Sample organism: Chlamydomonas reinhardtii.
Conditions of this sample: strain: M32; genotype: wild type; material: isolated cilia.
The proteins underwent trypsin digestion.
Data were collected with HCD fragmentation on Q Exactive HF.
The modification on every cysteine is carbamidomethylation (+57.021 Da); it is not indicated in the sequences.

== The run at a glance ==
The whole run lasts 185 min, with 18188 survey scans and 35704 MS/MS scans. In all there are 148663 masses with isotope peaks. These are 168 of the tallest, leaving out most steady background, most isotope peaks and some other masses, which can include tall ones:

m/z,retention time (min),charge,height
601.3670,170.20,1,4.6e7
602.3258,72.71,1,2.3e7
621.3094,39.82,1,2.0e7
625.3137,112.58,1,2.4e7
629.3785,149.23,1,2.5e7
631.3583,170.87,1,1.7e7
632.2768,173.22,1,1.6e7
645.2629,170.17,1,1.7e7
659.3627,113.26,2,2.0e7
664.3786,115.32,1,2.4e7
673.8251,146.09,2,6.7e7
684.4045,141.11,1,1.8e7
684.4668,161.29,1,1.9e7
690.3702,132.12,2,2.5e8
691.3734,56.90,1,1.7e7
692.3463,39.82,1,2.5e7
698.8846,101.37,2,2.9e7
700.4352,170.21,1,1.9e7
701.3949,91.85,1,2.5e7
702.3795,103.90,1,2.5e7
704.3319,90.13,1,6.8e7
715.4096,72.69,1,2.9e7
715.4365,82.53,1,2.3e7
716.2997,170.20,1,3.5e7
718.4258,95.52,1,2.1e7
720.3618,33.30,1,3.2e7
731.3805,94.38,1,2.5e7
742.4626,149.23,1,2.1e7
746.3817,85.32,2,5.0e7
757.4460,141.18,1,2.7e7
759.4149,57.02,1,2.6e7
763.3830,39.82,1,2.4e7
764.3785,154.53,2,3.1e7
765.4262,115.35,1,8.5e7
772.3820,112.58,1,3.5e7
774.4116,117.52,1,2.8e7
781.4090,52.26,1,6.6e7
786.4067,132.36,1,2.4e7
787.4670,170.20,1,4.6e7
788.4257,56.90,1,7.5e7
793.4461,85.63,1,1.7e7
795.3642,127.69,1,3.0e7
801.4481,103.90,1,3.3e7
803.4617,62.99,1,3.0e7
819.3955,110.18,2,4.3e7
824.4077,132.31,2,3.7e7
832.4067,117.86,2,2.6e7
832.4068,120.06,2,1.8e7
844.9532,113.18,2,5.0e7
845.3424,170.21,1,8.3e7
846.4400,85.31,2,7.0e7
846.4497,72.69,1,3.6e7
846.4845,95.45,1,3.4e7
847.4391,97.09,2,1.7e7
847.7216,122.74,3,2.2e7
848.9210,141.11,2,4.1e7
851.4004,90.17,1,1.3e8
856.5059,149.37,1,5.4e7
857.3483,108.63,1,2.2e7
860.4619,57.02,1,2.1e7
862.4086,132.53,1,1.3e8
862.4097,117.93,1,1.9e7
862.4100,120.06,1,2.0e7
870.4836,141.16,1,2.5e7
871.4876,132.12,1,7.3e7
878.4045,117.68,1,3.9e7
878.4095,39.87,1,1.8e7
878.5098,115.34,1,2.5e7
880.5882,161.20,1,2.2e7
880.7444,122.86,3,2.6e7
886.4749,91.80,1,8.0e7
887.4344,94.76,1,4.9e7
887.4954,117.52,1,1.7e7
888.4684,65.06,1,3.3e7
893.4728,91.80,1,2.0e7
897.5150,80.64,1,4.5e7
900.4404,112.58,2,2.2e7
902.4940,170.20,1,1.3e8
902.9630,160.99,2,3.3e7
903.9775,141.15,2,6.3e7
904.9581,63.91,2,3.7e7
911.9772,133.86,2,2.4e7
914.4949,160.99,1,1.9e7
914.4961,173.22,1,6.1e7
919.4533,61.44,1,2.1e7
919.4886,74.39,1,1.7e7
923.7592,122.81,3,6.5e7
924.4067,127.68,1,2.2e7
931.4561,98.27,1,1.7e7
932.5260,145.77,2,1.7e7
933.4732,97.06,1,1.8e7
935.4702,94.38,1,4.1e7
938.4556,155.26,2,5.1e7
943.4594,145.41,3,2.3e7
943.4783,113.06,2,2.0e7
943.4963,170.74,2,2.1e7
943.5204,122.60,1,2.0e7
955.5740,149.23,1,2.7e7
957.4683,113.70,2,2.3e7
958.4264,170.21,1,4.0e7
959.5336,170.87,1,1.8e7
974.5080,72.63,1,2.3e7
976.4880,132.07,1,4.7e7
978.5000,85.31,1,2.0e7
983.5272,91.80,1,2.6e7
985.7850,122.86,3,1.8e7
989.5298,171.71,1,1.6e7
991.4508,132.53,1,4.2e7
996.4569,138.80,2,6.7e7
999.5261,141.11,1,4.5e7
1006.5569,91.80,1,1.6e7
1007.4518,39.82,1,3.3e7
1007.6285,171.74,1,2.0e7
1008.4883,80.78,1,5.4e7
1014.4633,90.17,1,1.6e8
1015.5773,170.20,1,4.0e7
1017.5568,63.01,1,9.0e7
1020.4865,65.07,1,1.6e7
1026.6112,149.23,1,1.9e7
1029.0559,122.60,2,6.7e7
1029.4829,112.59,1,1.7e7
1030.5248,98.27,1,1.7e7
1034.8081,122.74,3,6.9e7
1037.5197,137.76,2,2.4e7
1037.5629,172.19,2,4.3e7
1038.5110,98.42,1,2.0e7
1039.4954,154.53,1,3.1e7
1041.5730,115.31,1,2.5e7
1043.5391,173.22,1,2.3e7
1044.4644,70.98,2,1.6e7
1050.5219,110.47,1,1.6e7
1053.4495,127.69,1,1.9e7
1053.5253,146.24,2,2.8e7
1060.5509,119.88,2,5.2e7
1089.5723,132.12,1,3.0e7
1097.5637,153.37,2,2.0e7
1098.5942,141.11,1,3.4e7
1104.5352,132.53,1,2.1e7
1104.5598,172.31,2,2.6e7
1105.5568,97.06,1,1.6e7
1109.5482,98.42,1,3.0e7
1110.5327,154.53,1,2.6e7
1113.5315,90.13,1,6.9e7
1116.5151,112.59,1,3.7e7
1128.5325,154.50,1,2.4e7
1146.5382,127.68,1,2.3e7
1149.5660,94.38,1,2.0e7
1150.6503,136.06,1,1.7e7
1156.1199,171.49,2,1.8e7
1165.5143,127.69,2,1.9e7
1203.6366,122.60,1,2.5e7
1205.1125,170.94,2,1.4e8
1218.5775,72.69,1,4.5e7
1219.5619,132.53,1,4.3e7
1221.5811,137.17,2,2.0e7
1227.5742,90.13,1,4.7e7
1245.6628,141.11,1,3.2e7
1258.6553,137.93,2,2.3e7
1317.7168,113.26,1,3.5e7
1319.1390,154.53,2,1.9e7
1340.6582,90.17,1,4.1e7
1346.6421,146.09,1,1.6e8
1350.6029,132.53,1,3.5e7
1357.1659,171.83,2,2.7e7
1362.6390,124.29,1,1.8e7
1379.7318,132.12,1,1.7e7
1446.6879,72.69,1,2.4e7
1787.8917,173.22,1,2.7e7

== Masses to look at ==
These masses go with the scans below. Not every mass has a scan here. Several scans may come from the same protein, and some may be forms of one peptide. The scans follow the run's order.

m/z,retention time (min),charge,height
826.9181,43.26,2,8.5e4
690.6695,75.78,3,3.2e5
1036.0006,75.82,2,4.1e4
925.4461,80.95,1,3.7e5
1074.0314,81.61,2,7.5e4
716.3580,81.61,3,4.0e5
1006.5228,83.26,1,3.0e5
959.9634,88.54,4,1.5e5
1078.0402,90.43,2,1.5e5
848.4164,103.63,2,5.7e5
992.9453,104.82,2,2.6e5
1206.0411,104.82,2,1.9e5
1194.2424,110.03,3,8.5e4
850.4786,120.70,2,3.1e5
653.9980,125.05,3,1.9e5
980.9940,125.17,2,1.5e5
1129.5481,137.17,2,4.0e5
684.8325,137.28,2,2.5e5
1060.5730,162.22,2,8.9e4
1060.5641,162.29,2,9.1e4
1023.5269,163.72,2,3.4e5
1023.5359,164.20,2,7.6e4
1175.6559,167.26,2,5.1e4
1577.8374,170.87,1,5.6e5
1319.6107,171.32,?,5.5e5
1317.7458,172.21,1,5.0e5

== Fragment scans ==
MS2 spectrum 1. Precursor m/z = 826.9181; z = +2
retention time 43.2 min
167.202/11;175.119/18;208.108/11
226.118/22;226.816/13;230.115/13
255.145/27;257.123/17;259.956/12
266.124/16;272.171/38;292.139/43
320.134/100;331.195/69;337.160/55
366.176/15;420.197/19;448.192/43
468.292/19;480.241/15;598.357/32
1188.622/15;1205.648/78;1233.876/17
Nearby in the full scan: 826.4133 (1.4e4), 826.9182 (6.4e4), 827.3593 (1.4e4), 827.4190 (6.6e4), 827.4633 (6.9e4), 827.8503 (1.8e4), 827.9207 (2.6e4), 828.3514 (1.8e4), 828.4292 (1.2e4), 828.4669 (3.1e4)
Peak annotations:
320.134 b(3)+
1205.648 y(10)+
337.160 int(AHQ)
448.192 b(4)+
292.139 a(3)+
272.171 y(2)+
255.145 y(2)-NH3+
226.118 int(QP)
420.197 a(4)+
468.292 y(4)+
175.119 y(1)+
257.123 int(QQ)
266.124 int(HQ)
1188.622 y(10)-NH3+
Best hit: [Gln->pyro-Glu]-QAHQPQQQQQPVPR (fairly high)
Source protein: Uncharacterized protein (CHLRE_12g555378v5, A0A2K3D742)

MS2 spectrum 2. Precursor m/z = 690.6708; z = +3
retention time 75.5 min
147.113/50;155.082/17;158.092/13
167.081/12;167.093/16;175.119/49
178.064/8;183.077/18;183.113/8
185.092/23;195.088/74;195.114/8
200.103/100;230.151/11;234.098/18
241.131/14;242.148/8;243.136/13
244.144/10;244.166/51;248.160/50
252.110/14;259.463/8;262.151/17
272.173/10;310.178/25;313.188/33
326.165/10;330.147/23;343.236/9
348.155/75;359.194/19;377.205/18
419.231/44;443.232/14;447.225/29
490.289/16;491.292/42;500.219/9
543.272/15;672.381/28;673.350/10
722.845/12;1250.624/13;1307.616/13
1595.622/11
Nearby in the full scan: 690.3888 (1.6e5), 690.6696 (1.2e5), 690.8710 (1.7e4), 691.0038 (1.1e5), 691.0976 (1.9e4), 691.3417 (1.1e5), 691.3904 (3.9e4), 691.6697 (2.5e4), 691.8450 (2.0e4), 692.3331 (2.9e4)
Peak annotations:
195.088 b(2)+
147.113 y(1)+
310.178 y(2)+
234.098 b(3)-H2O+
167.093 a(2)+
543.272 b(6)+
252.110 b(3)+
722.845 b(14)++
Best hit: HGGPPPMRPSAPFDGASTYK (fairly high)
Source protein: Uncharacterized protein (CHLRE_14g613550v5, A0A2K3CXE3)

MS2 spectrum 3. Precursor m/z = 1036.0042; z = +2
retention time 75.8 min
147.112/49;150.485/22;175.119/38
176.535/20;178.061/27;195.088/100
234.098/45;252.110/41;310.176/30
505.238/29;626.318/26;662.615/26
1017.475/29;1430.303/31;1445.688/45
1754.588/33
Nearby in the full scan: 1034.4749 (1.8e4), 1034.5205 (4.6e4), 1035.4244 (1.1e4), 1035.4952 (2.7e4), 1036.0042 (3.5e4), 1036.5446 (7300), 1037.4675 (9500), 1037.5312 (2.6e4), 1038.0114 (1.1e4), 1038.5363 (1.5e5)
Peak annotations:
195.088 b(2)+
147.112 y(1)+
234.098 b(3)-H2O+
252.110 b(3)+
310.176 y(2)+
626.318 y(6)+
Best hit: HGGPPPMRPSAPFDGASTYK at M+1 (fairly high)
Source protein: Uncharacterized protein (CHLRE_14g613550v5, A0A2K3CXE3)

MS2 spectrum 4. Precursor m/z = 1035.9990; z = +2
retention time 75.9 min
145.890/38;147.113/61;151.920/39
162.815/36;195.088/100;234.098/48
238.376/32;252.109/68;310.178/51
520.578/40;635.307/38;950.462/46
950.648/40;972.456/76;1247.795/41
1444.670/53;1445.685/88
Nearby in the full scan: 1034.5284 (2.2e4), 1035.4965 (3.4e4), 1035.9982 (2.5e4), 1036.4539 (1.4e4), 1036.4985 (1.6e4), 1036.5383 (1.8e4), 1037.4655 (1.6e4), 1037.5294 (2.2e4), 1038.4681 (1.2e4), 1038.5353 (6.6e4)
Peak annotations:
195.088 b(2)+
1445.685 b(14)+ 13C
252.109 b(3)+
147.113 y(1)+
1444.670 b(14)+
310.178 y(2)+
234.098 b(3)-H2O+
Best hit: HGGPPPMRPSAPFDGASTYK at M+1 (fairly high)
Source protein: Uncharacterized protein (CHLRE_14g613550v5, A0A2K3CXE3)

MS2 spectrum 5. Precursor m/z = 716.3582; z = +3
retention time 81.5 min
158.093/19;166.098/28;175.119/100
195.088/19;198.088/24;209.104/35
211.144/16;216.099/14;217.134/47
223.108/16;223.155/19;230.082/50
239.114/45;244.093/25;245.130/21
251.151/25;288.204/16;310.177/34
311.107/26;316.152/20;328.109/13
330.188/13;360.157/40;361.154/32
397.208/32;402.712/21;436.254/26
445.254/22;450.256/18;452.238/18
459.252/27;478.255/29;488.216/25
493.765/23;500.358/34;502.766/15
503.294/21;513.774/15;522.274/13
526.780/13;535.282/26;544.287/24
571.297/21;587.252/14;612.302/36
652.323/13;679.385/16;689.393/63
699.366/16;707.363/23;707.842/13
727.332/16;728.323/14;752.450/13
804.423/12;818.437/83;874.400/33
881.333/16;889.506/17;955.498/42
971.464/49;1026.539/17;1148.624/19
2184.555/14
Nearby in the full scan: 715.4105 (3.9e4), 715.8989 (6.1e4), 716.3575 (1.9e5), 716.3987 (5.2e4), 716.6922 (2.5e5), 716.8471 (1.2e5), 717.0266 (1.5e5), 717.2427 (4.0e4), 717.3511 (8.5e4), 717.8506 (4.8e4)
Peak annotations:
971.464 y(9)+
239.114 b(2)+
360.157 int(PFD)
612.302 y(6)+
310.177 y(2)+
874.400 y(8)+
397.208 y(3)+
459.252 b(9)++
244.093 int(DGA)
488.216 int(PFDGA)
198.088 int(GAS-H2O)
544.287 b(11)-H2O++
707.363 b(7)+
493.765 b(10)-H2O++
402.712 b(8)++
452.238 b(4)+
450.256 b(9)-H2O++
727.332 y(7)+
502.766 b(10)++
216.099 int(GAS)
804.423 b(8)+
Best hit: HTGRPTGPLSTAPFDGASSYK (high)
Source protein: Uncharacterized protein (CHLRE_14g613550v5, A0A2K3CXE3)

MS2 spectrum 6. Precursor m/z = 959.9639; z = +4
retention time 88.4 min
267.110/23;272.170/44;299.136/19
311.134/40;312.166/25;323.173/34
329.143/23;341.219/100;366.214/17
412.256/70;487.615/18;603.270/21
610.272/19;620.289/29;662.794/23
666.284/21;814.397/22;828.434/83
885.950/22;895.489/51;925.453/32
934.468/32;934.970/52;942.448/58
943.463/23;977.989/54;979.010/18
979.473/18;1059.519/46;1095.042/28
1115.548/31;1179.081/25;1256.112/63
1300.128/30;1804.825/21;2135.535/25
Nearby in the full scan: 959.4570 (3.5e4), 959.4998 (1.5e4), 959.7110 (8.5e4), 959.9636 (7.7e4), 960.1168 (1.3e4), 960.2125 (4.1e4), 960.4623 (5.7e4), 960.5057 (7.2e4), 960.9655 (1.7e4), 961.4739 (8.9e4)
Peak annotations:
828.434 y(16)++
1256.112 y(25)++
942.448 b(8)+
977.989 y(19)++
934.970 y(18)++ 13C
1059.519 y(20)++
311.134 b(3)-H2O+
323.173 int(PGPA)
934.468 y(18)++
925.453 y(18)-H2O++
1115.548 y(11)+
1095.042 y(21)++
1179.081 y(23)++
312.166 y(3)-NH3+
662.794 b(12)++
329.143 b(3)+
267.110 int(HE)
885.950 y(17)++
666.284 b(6)+
610.272 b(11)-H2O++
Best hit: EQAAHEYLGTHSPGPAAYSPDVSPTRPSPPAYSSPGR at M+2 (fairly high)
Source protein: Uncharacterized protein (CHLRE_12g555378v5, A0A2K3D742)

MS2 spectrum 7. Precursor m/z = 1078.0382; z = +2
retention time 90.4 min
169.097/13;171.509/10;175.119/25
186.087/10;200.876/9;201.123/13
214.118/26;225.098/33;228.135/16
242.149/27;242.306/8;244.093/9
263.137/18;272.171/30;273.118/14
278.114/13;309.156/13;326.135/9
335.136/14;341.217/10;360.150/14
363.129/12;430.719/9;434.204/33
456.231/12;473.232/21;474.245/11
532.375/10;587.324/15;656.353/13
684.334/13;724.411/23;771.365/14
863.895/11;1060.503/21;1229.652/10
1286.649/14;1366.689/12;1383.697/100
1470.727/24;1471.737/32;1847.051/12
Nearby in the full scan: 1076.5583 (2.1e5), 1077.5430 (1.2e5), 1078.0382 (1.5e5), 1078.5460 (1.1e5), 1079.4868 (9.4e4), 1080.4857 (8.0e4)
Peak annotations:
1383.697 y(13)+
225.098 int(HS)
434.204 b(4)+
1471.737 y(14)+ 13C
272.171 y(2)+
242.149 int(QL)
214.118 b(2)+
175.119 y(1)+
1470.727 y(14)+
724.411 y(6)+
228.135 int(LN)
360.150 b(3)-NH3+
771.365 b(7)+
1286.649 y(12)+
335.136 int(NYG)
278.114 int(NY)
309.156 int(PGPG)
1366.689 y(13)-NH3+
Best hit: VNYGIHSPGPGTYSPQLNPR at M+1 (fairly high)
Source protein: Uncharacterized protein (CHLRE_12g555378v5, A0A2K3D742)

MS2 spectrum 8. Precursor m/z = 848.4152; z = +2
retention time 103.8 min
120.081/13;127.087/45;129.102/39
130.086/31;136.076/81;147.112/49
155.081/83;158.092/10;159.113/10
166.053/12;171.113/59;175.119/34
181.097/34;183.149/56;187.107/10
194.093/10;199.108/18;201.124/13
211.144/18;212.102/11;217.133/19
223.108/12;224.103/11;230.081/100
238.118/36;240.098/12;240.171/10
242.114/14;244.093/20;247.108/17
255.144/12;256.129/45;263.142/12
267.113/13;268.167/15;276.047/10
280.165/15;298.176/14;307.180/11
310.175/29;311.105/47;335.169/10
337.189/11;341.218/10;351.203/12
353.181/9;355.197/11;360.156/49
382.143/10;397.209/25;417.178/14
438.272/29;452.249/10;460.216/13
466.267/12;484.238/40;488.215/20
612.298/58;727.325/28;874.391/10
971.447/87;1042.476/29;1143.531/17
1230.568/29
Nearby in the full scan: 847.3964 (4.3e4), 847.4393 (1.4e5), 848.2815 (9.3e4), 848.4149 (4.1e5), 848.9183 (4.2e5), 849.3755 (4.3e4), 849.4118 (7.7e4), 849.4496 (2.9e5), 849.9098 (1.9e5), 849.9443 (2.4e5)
Relative to scan 5, the neutral mass is about 451.24 Da lighter. Recurring here: scan 5's y(2)+, y(3)+, y(6)+, y(7)+, y(8)+ and y(9)+. Moved by the same mass: that scan's b(7)+ to 256.129 (b(3)+ here), b(8)+ to 353.181 (b(4)+ here).
Peak annotations:
971.447 y(9)+
155.081 int(GP)
136.076 Imm-Y
171.113 a(2)+
612.298 y(6)+
183.149 int(PL-CO)
147.112 y(1)+
360.156 int(PFD)
127.087 int(GP-CO)
256.129 b(3)+
484.238 y(4)+
129.102 y(1)-H2O+
238.118 b(3)-H2O+
181.097 b(2)-H2O+
130.086 y(1)-NH3+
310.175 y(2)+
1042.476 y(10)+
438.272 a(5)+
1230.568 y(12)+
727.325 y(7)+
397.209 y(3)+
488.215 int(PFDGA)
244.093 int(DGA)
211.144 int(PL)
199.108 b(2)+
1143.531 y(11)+
280.165 int(PLS-H2O)
268.167 int(GPL)
298.176 int(PLS)
417.178 int(PFDG)
120.081 Imm-F
201.124 int(LS)
466.267 b(5)+
355.197 int(GPLS)
874.391 y(8)+
335.169 b(4)-H2O+
353.181 b(4)+
Best hit: PTGPLSTAPFDGASSYK (high)
Source protein: Uncharacterized protein (CHLRE_14g613550v5, A0A2K3CXE3)

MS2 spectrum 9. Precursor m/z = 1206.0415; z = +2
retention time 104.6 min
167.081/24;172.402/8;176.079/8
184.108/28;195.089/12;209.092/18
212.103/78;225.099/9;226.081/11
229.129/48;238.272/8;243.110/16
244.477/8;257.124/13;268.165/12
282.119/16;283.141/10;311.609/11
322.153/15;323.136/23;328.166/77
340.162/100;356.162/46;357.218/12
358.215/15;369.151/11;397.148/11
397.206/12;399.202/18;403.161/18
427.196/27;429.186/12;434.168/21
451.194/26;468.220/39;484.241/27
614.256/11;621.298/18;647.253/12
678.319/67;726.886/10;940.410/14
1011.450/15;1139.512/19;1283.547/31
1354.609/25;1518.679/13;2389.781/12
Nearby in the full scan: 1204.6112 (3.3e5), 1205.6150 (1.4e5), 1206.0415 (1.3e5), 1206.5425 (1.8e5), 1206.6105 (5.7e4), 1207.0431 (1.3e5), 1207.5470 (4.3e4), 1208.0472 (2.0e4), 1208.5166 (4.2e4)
Peak annotations:
340.162 int(PNQ)
328.166 a(3)+
678.319 y(6)+
356.162 b(3)+
468.220 int(PNQQ)
1283.547 y(13)+
427.196 b(4)+
484.241 y(4)+
1354.609 y(14)+
1139.512 y(11)+
399.202 a(4)+
209.092 b(2)+
621.298 y(5)+
282.119 int(GHS)
1011.450 y(9)+
940.410 y(8)+
397.206 y(3)+
397.148 int(DGHS)
369.151 int(GHSS)
283.141 int(APN)
Best hit: [Gln->pyro-Glu]-QPFAPNQQYAGSGAAFDGHSSYK (high)
Source protein: Uncharacterized protein (CHLRE_14g613550v5, A0A2K3CXE3)

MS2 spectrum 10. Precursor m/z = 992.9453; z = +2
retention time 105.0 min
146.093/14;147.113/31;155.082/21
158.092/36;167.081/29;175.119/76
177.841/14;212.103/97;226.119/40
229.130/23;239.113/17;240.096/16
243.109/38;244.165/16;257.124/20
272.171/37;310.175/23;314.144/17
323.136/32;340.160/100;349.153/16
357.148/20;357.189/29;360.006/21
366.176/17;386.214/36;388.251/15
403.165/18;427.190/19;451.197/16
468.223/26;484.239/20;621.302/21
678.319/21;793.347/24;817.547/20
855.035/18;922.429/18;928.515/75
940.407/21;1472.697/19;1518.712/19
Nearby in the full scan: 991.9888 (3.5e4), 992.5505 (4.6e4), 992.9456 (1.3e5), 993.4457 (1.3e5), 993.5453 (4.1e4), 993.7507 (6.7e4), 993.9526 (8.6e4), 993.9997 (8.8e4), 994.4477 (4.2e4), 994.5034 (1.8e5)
Compared with scan 9, the neutral mass is about 426.19 Da lighter. The two peak together, so the shorter may have broken off the longer in the ion source. Recurring here: scan 9's y(4)+, y(5)+, y(6)+ and y(8)+.
Peak annotations:
340.160 b(3)+
212.103 b(2)+
323.136 b(3)-NH3+
147.113 y(1)+
468.223 b(4)+
793.347 y(7)+
310.175 y(2)+
678.319 y(6)+
940.407 y(8)+
621.302 y(5)+
484.239 y(4)+
451.197 b(4)-NH3+
Best hit: PNQQYAGSGAAFDGHSSYK (high)
Source protein: Uncharacterized protein (CHLRE_14g613550v5, A0A2K3CXE3)

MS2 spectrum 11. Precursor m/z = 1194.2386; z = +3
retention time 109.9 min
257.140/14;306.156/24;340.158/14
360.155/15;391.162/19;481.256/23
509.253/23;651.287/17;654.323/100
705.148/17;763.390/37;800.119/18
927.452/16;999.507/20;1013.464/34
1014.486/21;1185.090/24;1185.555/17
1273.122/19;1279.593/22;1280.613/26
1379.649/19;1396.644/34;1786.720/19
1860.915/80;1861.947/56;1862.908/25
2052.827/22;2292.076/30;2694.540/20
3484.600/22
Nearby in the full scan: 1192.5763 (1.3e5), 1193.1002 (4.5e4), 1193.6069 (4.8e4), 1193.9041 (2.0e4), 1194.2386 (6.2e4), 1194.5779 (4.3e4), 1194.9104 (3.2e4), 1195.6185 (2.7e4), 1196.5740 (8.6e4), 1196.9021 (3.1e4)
Peak annotations:
654.323 y(6)+
1013.464 y(9)+
1396.644 y(13)+
2292.076 y(22)+
306.156 int(PAH)
391.162 b(3)+
1273.122 y(24)++
1185.555 y(11)+
360.155 int(DFP)
Best hit: QDFPAHPIEPRPPAPGGQYQPNTAPFDGTSAYR at M+1 (low)
Source protein: Uncharacterized protein (CHLRE_14g613550v5, A0A2K3CXE3), if the peptide is right

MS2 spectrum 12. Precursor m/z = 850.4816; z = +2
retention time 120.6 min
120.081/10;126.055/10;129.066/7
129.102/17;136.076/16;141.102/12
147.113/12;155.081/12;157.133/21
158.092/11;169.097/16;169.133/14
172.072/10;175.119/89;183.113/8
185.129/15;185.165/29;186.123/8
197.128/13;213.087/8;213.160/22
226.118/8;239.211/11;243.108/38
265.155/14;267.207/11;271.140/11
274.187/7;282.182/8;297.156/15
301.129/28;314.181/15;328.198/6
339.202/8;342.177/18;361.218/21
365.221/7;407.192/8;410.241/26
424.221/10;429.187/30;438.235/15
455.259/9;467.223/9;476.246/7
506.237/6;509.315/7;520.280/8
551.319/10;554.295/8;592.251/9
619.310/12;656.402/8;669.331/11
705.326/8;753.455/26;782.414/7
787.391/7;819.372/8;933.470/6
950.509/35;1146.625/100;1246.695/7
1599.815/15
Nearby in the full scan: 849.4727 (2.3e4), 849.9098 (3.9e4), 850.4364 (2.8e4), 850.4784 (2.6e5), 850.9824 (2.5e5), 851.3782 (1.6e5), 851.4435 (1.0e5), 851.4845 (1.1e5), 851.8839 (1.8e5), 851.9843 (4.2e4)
Peak annotations:
1146.625 y(12)+
175.119 y(1)+
243.108 int(AGN)
950.509 y(10)+
185.165 a(2)+
410.241 int(NVPV)
213.160 b(2)+
342.177 int(VAGN)
438.235 b(5)-NH3+
158.092 y(1)-NH3+
271.140 int(GNV)
669.331 y(7)+
467.223 y(4)-NH3+
455.259 b(5)+
339.202 int(PALG)
226.118 int(AGP)
282.182 int(PAL)
365.221 int(PVPA)
782.414 y(8)+
933.470 y(10)-NH3+
Best hit: LVAGNVPVPALGAGPPDR (fairly high)
Source protein: Uncharacterized protein (CHLRE_12g555378v5, A0A2K3D742)

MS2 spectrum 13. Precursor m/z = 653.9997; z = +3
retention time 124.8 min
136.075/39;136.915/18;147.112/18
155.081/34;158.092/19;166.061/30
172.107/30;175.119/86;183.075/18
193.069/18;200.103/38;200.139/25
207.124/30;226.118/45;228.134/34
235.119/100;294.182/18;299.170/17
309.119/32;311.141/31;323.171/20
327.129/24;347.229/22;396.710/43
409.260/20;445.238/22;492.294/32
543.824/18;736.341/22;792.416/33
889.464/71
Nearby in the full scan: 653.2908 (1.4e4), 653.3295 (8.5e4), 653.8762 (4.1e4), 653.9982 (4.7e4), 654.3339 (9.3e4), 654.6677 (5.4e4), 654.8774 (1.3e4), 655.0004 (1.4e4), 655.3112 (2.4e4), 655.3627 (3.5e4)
Peak annotations:
175.119 y(1)+
889.464 y(7)+
396.710 y(6)++
136.075 Imm-Y
792.416 y(6)+
492.294 y(4)+
445.238 y(7)++
323.171 b(3)+
158.092 y(1)-NH3+
299.170 int(GLQ)
Best hit: PPQTSFGLQDPHYFLGR (fairly high)
Source protein: Microtubule-associated protein EB1 (CHLRE_17g741200v5, Q84TR5)

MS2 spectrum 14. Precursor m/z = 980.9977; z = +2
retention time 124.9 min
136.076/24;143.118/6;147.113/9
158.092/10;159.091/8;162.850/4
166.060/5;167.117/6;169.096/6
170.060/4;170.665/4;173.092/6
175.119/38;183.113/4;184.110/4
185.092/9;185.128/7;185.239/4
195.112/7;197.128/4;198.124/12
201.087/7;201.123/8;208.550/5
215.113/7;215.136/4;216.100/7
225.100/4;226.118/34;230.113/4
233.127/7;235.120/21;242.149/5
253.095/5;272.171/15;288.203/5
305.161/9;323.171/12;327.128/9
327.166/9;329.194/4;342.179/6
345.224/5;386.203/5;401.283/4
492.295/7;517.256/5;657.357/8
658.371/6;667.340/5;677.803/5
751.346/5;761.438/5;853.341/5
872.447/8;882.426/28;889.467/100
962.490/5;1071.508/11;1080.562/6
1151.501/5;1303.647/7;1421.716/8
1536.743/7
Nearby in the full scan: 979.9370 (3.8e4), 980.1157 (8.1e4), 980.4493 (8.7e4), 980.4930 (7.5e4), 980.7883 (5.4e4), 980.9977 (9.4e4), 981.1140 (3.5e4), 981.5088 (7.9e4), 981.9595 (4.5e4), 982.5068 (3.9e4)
Peak annotations:
889.467 y(7)+
175.119 y(1)+
226.118 int(PQ)
136.076 Imm-Y
235.120 int(PH)
198.124 int(PQ-CO)
323.171 b(3)+
1071.508 b(10)+
158.092 y(1)-NH3+
305.161 b(3)-H2O+
327.166 int(PQT)
872.447 y(7)-NH3+
215.113 y(2)-NH3+
195.112 b(2)+
492.295 y(4)+
1536.743 y(13)+
167.117 a(2)+
242.149 int(LQ)
345.224 y(3)+
230.113 int(QT)
Best hit: PPQTSFGLQDPHYFLGR at M+1 (medium)
Source protein: Microtubule-associated protein EB1 (CHLRE_17g741200v5, Q84TR5), if the peptide is right

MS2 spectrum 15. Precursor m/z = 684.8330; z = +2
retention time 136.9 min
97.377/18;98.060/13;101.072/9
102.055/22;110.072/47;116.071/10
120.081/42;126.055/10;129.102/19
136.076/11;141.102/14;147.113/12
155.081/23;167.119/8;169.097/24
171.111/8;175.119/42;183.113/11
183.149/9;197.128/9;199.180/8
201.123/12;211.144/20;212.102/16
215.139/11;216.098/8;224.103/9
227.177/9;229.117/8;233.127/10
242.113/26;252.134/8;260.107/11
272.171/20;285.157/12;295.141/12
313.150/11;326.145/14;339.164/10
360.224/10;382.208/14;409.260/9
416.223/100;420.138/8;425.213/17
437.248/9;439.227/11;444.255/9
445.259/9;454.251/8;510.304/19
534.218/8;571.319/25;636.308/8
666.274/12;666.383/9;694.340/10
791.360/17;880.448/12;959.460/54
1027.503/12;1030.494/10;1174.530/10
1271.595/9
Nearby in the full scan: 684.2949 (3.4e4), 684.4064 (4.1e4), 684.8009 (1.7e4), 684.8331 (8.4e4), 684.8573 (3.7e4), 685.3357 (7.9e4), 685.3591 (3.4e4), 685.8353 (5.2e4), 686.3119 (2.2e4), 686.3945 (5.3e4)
Peak annotations:
416.223 y(4)+
959.460 y(9)+
175.119 y(1)+
242.113 int(PGS)
791.360 y(7)+
313.150 int(PGSA)
136.076 Imm-Y
339.164 b(4)+
1030.494 y(10)+
1174.530 y(12)+
224.103 int(PGS-H2O)
1271.595 y(13)+
216.098 int(GSA)
252.134 b(3)+
636.308 y(13)++
167.119 a(2)+
Best hit: PPGSAPAPYDGPSR (high)
Source protein: Microtubule-associated protein EB1 (CHLRE_17g741200v5, Q84TR5)

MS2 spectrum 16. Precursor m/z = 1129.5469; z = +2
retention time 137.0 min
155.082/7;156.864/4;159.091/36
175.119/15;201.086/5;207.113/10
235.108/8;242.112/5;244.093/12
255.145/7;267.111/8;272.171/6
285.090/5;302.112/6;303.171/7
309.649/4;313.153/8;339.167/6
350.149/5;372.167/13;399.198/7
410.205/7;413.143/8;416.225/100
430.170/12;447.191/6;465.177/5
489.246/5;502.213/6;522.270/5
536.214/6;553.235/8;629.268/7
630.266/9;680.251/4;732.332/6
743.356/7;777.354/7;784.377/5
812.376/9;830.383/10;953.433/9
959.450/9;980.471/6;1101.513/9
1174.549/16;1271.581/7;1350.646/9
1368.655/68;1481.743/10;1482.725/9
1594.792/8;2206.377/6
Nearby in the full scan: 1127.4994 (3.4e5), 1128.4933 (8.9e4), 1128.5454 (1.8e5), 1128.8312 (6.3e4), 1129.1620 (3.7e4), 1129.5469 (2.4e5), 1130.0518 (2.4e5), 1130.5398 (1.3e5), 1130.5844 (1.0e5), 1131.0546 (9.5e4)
Compared with scan 15, the neutral mass is about 889.43 Da heavier. The peaks in common include that scan's y(1)+, y(4)+, y(9)+, y(12)+ and y(13)+.
Peak annotations:
416.225 y(4)+
1368.655 y(14)+
159.091 Imm-W
1174.549 y(12)+
175.119 y(1)+
244.093 int(DQ)
430.170 int(WDQ)
207.113 a(2)+
1481.743 y(15)+
1350.646 y(14)-H2O+
959.450 y(9)+
235.108 b(2)+
313.153 int(PGSA)
777.354 b(6)+
155.082 int(PG)
1271.581 y(13)+
399.198 y(4)-NH3+
410.205 int(PPGSA)
302.112 int(WD)
339.167 int(PPGS)
536.214 b(4)+
242.112 int(PGS)
350.149 int(YW)
465.177 int(YWD)
Best hit: AYWDQIIPPGSAPAPYDGPSR (high)
Source protein: Microtubule-associated protein EB1 (CHLRE_17g741200v5, Q84TR5)

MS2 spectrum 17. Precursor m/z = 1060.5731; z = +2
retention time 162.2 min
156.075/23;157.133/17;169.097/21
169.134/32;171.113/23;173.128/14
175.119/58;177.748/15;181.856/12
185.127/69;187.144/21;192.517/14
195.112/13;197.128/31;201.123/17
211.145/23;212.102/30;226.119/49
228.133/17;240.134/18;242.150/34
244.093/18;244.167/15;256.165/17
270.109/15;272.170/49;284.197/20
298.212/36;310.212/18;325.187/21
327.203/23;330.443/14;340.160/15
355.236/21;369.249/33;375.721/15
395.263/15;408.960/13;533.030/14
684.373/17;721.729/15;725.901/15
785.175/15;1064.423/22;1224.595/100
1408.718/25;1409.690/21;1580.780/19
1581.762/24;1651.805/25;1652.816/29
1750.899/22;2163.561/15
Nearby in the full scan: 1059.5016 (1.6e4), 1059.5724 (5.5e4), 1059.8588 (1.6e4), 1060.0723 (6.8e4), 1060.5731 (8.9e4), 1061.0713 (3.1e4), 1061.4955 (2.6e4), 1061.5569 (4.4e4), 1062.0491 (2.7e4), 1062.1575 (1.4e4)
Peak annotations:
1224.595 y(11)+
185.127 b(2)+
175.119 y(1)+
298.212 b(3)+
242.150 int(AVA)
369.249 b(4)+
1652.816 y(16)+ 13C
1651.805 y(16)+
1408.718 y(13)+
1750.899 y(17)+
355.236 int(ALAV)
284.197 int(LAV)
1580.780 y(15)+
244.093 int(AGD)
157.133 a(2)+
256.165 int(ALA)
228.133 int(VAG)
340.160 int(PGNA)
Best hit: LALAVAGDALPGNAYLSFAER at M+1 (fairly high)
Source protein: Uncharacterized protein (CHLRE_02g100950v5, A0A2K3E2A8)

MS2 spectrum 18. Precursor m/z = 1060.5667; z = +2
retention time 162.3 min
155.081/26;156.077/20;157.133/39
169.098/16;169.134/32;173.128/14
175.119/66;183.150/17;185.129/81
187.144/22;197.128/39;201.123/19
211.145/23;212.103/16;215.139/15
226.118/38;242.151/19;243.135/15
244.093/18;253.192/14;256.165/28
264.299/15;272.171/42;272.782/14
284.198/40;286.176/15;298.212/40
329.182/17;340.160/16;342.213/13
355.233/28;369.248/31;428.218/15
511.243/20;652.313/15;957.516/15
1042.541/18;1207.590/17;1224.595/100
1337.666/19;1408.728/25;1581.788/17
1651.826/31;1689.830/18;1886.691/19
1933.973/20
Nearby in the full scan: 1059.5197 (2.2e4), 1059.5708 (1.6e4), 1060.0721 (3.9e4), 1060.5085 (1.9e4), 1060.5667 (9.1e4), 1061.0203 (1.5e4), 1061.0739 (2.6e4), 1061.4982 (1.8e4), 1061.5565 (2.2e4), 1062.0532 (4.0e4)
Peak annotations:
1224.595 y(11)+
185.129 b(2)+
175.119 y(1)+
298.212 b(3)+
284.198 int(LAV)
157.133 a(2)+
369.248 b(4)+
1651.826 y(16)+
355.233 int(ALAV)
256.165 int(ALA)
1408.728 y(13)+
1337.666 y(12)+
242.151 int(AVA)
244.093 int(AGD)
1207.590 y(11)-NH3+
340.160 int(PGNA)
Best hit: LALAVAGDALPGNAYLSFAER at M+1 (fairly high)
Source protein: Uncharacterized protein (CHLRE_02g100950v5, A0A2K3E2A8)

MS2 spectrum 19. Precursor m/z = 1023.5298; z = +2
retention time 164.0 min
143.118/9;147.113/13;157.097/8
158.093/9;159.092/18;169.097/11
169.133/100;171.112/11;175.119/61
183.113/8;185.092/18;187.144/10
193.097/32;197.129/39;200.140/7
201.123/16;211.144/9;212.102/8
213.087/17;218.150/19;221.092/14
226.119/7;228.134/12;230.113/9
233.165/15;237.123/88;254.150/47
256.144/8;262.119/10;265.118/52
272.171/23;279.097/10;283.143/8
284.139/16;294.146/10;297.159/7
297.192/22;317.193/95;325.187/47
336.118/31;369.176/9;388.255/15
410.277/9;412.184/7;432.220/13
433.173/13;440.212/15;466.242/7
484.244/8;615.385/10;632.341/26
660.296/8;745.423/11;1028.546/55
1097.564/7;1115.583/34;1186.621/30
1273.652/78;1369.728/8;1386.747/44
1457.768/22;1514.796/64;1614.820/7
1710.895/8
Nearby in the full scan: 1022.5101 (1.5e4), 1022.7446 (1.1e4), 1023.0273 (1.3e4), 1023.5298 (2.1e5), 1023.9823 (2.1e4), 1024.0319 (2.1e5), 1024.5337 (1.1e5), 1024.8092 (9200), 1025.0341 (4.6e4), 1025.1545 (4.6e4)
Peak annotations:
169.133 int(PV-CO)
317.193 y(3)+
1273.652 y(12)+
1514.796 y(15)+
175.119 y(1)+
1028.546 y(9)+
254.150 int(PVG)
325.187 int(PVGA)
1386.747 y(13)+
197.129 int(PV)
1115.583 y(10)+
193.097 a(2)+
336.118 b(3)+
1186.621 y(11)+
632.341 y(6)+
1457.768 y(14)+
159.092 Imm-W
185.092 int(SP)
213.087 int(DP)
201.123 int(LS)
284.139 int(PW)
221.092 b(2)+
433.173 b(4)+
432.220 y(4)+
228.134 int(VGA)
745.423 y(7)+
279.097 int(YD)
158.093 y(1)-NH3+
369.176 int(DPVG)
660.296 b(7)+
256.144 int(PW-CO)
183.113 int(LS-H2O)
157.097 int(VG)
1710.895 y(17)+
1369.728 y(13)-NH3+
1097.564 y(10)-H2O+
1614.820 b(16)+
Best hit: GYDPVGALSASPWISLDAAR (high)
Source protein: Uncharacterized protein (CHLRE_12g555378v5, A0A2K3D742)

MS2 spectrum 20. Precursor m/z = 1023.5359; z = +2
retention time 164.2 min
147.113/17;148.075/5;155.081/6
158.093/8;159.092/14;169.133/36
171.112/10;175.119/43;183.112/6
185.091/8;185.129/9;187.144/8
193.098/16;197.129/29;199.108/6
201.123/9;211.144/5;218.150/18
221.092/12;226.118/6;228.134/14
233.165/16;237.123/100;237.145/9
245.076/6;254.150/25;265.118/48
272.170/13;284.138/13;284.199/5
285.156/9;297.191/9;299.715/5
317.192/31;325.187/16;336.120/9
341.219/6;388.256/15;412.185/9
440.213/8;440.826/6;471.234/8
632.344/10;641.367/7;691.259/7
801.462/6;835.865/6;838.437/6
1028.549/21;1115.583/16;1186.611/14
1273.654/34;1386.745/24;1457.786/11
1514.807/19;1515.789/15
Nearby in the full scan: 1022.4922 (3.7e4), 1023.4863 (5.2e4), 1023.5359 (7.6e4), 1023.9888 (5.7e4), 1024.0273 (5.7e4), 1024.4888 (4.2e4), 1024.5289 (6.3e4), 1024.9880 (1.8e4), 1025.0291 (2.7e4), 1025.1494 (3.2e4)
The same precursor as scan 19 and at about the same time. Shared peaks include scan 19's y(6)+, y(9)+, y(10)+, y(11)+, y(12)+, y(13)+, y(14)+ and y(15)+.
Peak annotations:
175.119 y(1)+
1273.654 y(12)+
317.192 y(3)+
254.150 int(PVG)
1386.745 y(13)+
1028.549 y(9)+
1514.807 y(15)+
325.187 int(PVGA)
1115.583 y(10)+
193.098 a(2)+
159.092 Imm-W
1186.611 y(11)+
228.134 int(VGA)
221.092 b(2)+
1457.786 y(14)+
632.344 y(6)+
336.120 b(3)+
158.093 y(1)-NH3+
341.219 int(VGAL)
Best hit: GYDPVGALSASPWISLDAAR (fairly high)
Source protein: Uncharacterized protein (CHLRE_12g555378v5, A0A2K3D742)

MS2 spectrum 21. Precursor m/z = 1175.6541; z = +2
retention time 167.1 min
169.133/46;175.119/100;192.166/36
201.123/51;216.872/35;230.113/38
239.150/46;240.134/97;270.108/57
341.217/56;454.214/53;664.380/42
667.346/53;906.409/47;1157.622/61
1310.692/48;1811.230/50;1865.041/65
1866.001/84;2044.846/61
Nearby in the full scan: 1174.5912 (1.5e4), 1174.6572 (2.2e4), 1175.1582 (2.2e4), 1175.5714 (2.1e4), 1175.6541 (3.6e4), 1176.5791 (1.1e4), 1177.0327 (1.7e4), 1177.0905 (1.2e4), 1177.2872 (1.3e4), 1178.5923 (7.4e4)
Peak annotations: no ion series assigned
Best hit: no confident match

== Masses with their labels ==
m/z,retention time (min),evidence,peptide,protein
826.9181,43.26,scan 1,[Gln->pyro-Glu]-QAHQPQQQQQPVPR,Uncharacterized protein (A0A2K3D742)
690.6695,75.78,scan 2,HGGPPPMRPSAPFDGASTYK,Uncharacterized protein (A0A2K3CXE3)
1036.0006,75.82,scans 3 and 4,HGGPPPMRPSAPFDGASTYK at M+1,Uncharacterized protein (A0A2K3CXE3)
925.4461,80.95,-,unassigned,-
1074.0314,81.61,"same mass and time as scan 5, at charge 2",HTGRPTGPLSTAPFDGASSYK,Uncharacterized protein (A0A2K3CXE3)
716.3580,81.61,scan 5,HTGRPTGPLSTAPFDGASSYK,Uncharacterized protein (A0A2K3CXE3)
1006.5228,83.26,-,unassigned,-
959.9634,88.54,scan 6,EQAAHEYLGTHSPGPAAYSPDVSPTRPSPPAYSSPGR at M+2,Uncharacterized protein (A0A2K3D742)
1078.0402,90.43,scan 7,VNYGIHSPGPGTYSPQLNPR at M+1,Uncharacterized protein (A0A2K3D742)
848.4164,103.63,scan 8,PTGPLSTAPFDGASSYK,Uncharacterized protein (A0A2K3CXE3)
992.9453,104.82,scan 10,PNQQYAGSGAAFDGHSSYK,Uncharacterized protein (A0A2K3CXE3)
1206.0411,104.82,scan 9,[Gln->pyro-Glu]-QPFAPNQQYAGSGAAFDGHSSYK,Uncharacterized protein (A0A2K3CXE3)
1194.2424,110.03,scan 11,QDFPAHPIEPRPPAPGGQYQPNTAPFDGTSAYR at M+1 (uncertain),"Uncharacterized protein (A0A2K3CXE3), if the peptide is right"
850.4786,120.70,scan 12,LVAGNVPVPALGAGPPDR,Uncharacterized protein (A0A2K3D742)
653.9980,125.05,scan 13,PPQTSFGLQDPHYFLGR,Microtubule-associated protein EB1 (Q84TR5)
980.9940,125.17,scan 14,PPQTSFGLQDPHYFLGR at M+1 (uncertain),"Microtubule-associated protein EB1 (Q84TR5), if the peptide is right"
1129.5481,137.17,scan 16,AYWDQIIPPGSAPAPYDGPSR,Microtubule-associated protein EB1 (Q84TR5)
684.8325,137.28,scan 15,PPGSAPAPYDGPSR,Microtubule-associated protein EB1 (Q84TR5)
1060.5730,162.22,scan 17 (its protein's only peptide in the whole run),LALAVAGDALPGNAYLSFAER at M+1,Uncharacterized protein (A0A2K3E2A8) (rests on one peptide)
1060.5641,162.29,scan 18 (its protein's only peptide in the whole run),LALAVAGDALPGNAYLSFAER at M+1,Uncharacterized protein (A0A2K3E2A8) (rests on one peptide)
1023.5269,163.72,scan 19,GYDPVGALSASPWISLDAAR,Uncharacterized protein (A0A2K3D742)
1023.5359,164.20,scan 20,GYDPVGALSASPWISLDAAR,Uncharacterized protein (A0A2K3D742)
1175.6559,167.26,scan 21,unassigned,-
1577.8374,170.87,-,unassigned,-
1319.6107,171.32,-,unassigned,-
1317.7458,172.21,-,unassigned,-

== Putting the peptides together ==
- Scans 1, 6, 7, 12, 19 and 20: 5 peptides of Uncharacterized protein (CHLRE_12g555378v5, A0A2K3D742). These scans cover residues 403-416, 809-845, 889-908 and 910-947 of its 958 residues.
- Scans 2, 3, 4, 5, 8, 9 and 10: 5 peptides of Uncharacterized protein (CHLRE_14g613550v5, A0A2K3CXE3). These scans cover residues 48-70, 119-139 and 254-273 of its 288 residues. Scan 11 may belong here too.
- Scans 13, 15 and 16: 3 peptides of Microtubule-associated protein EB1 (CHLRE_17g741200v5, Q84TR5). These scans cover residues 2-18 and 114-134 of its 280 residues. Scan 14 may belong here too.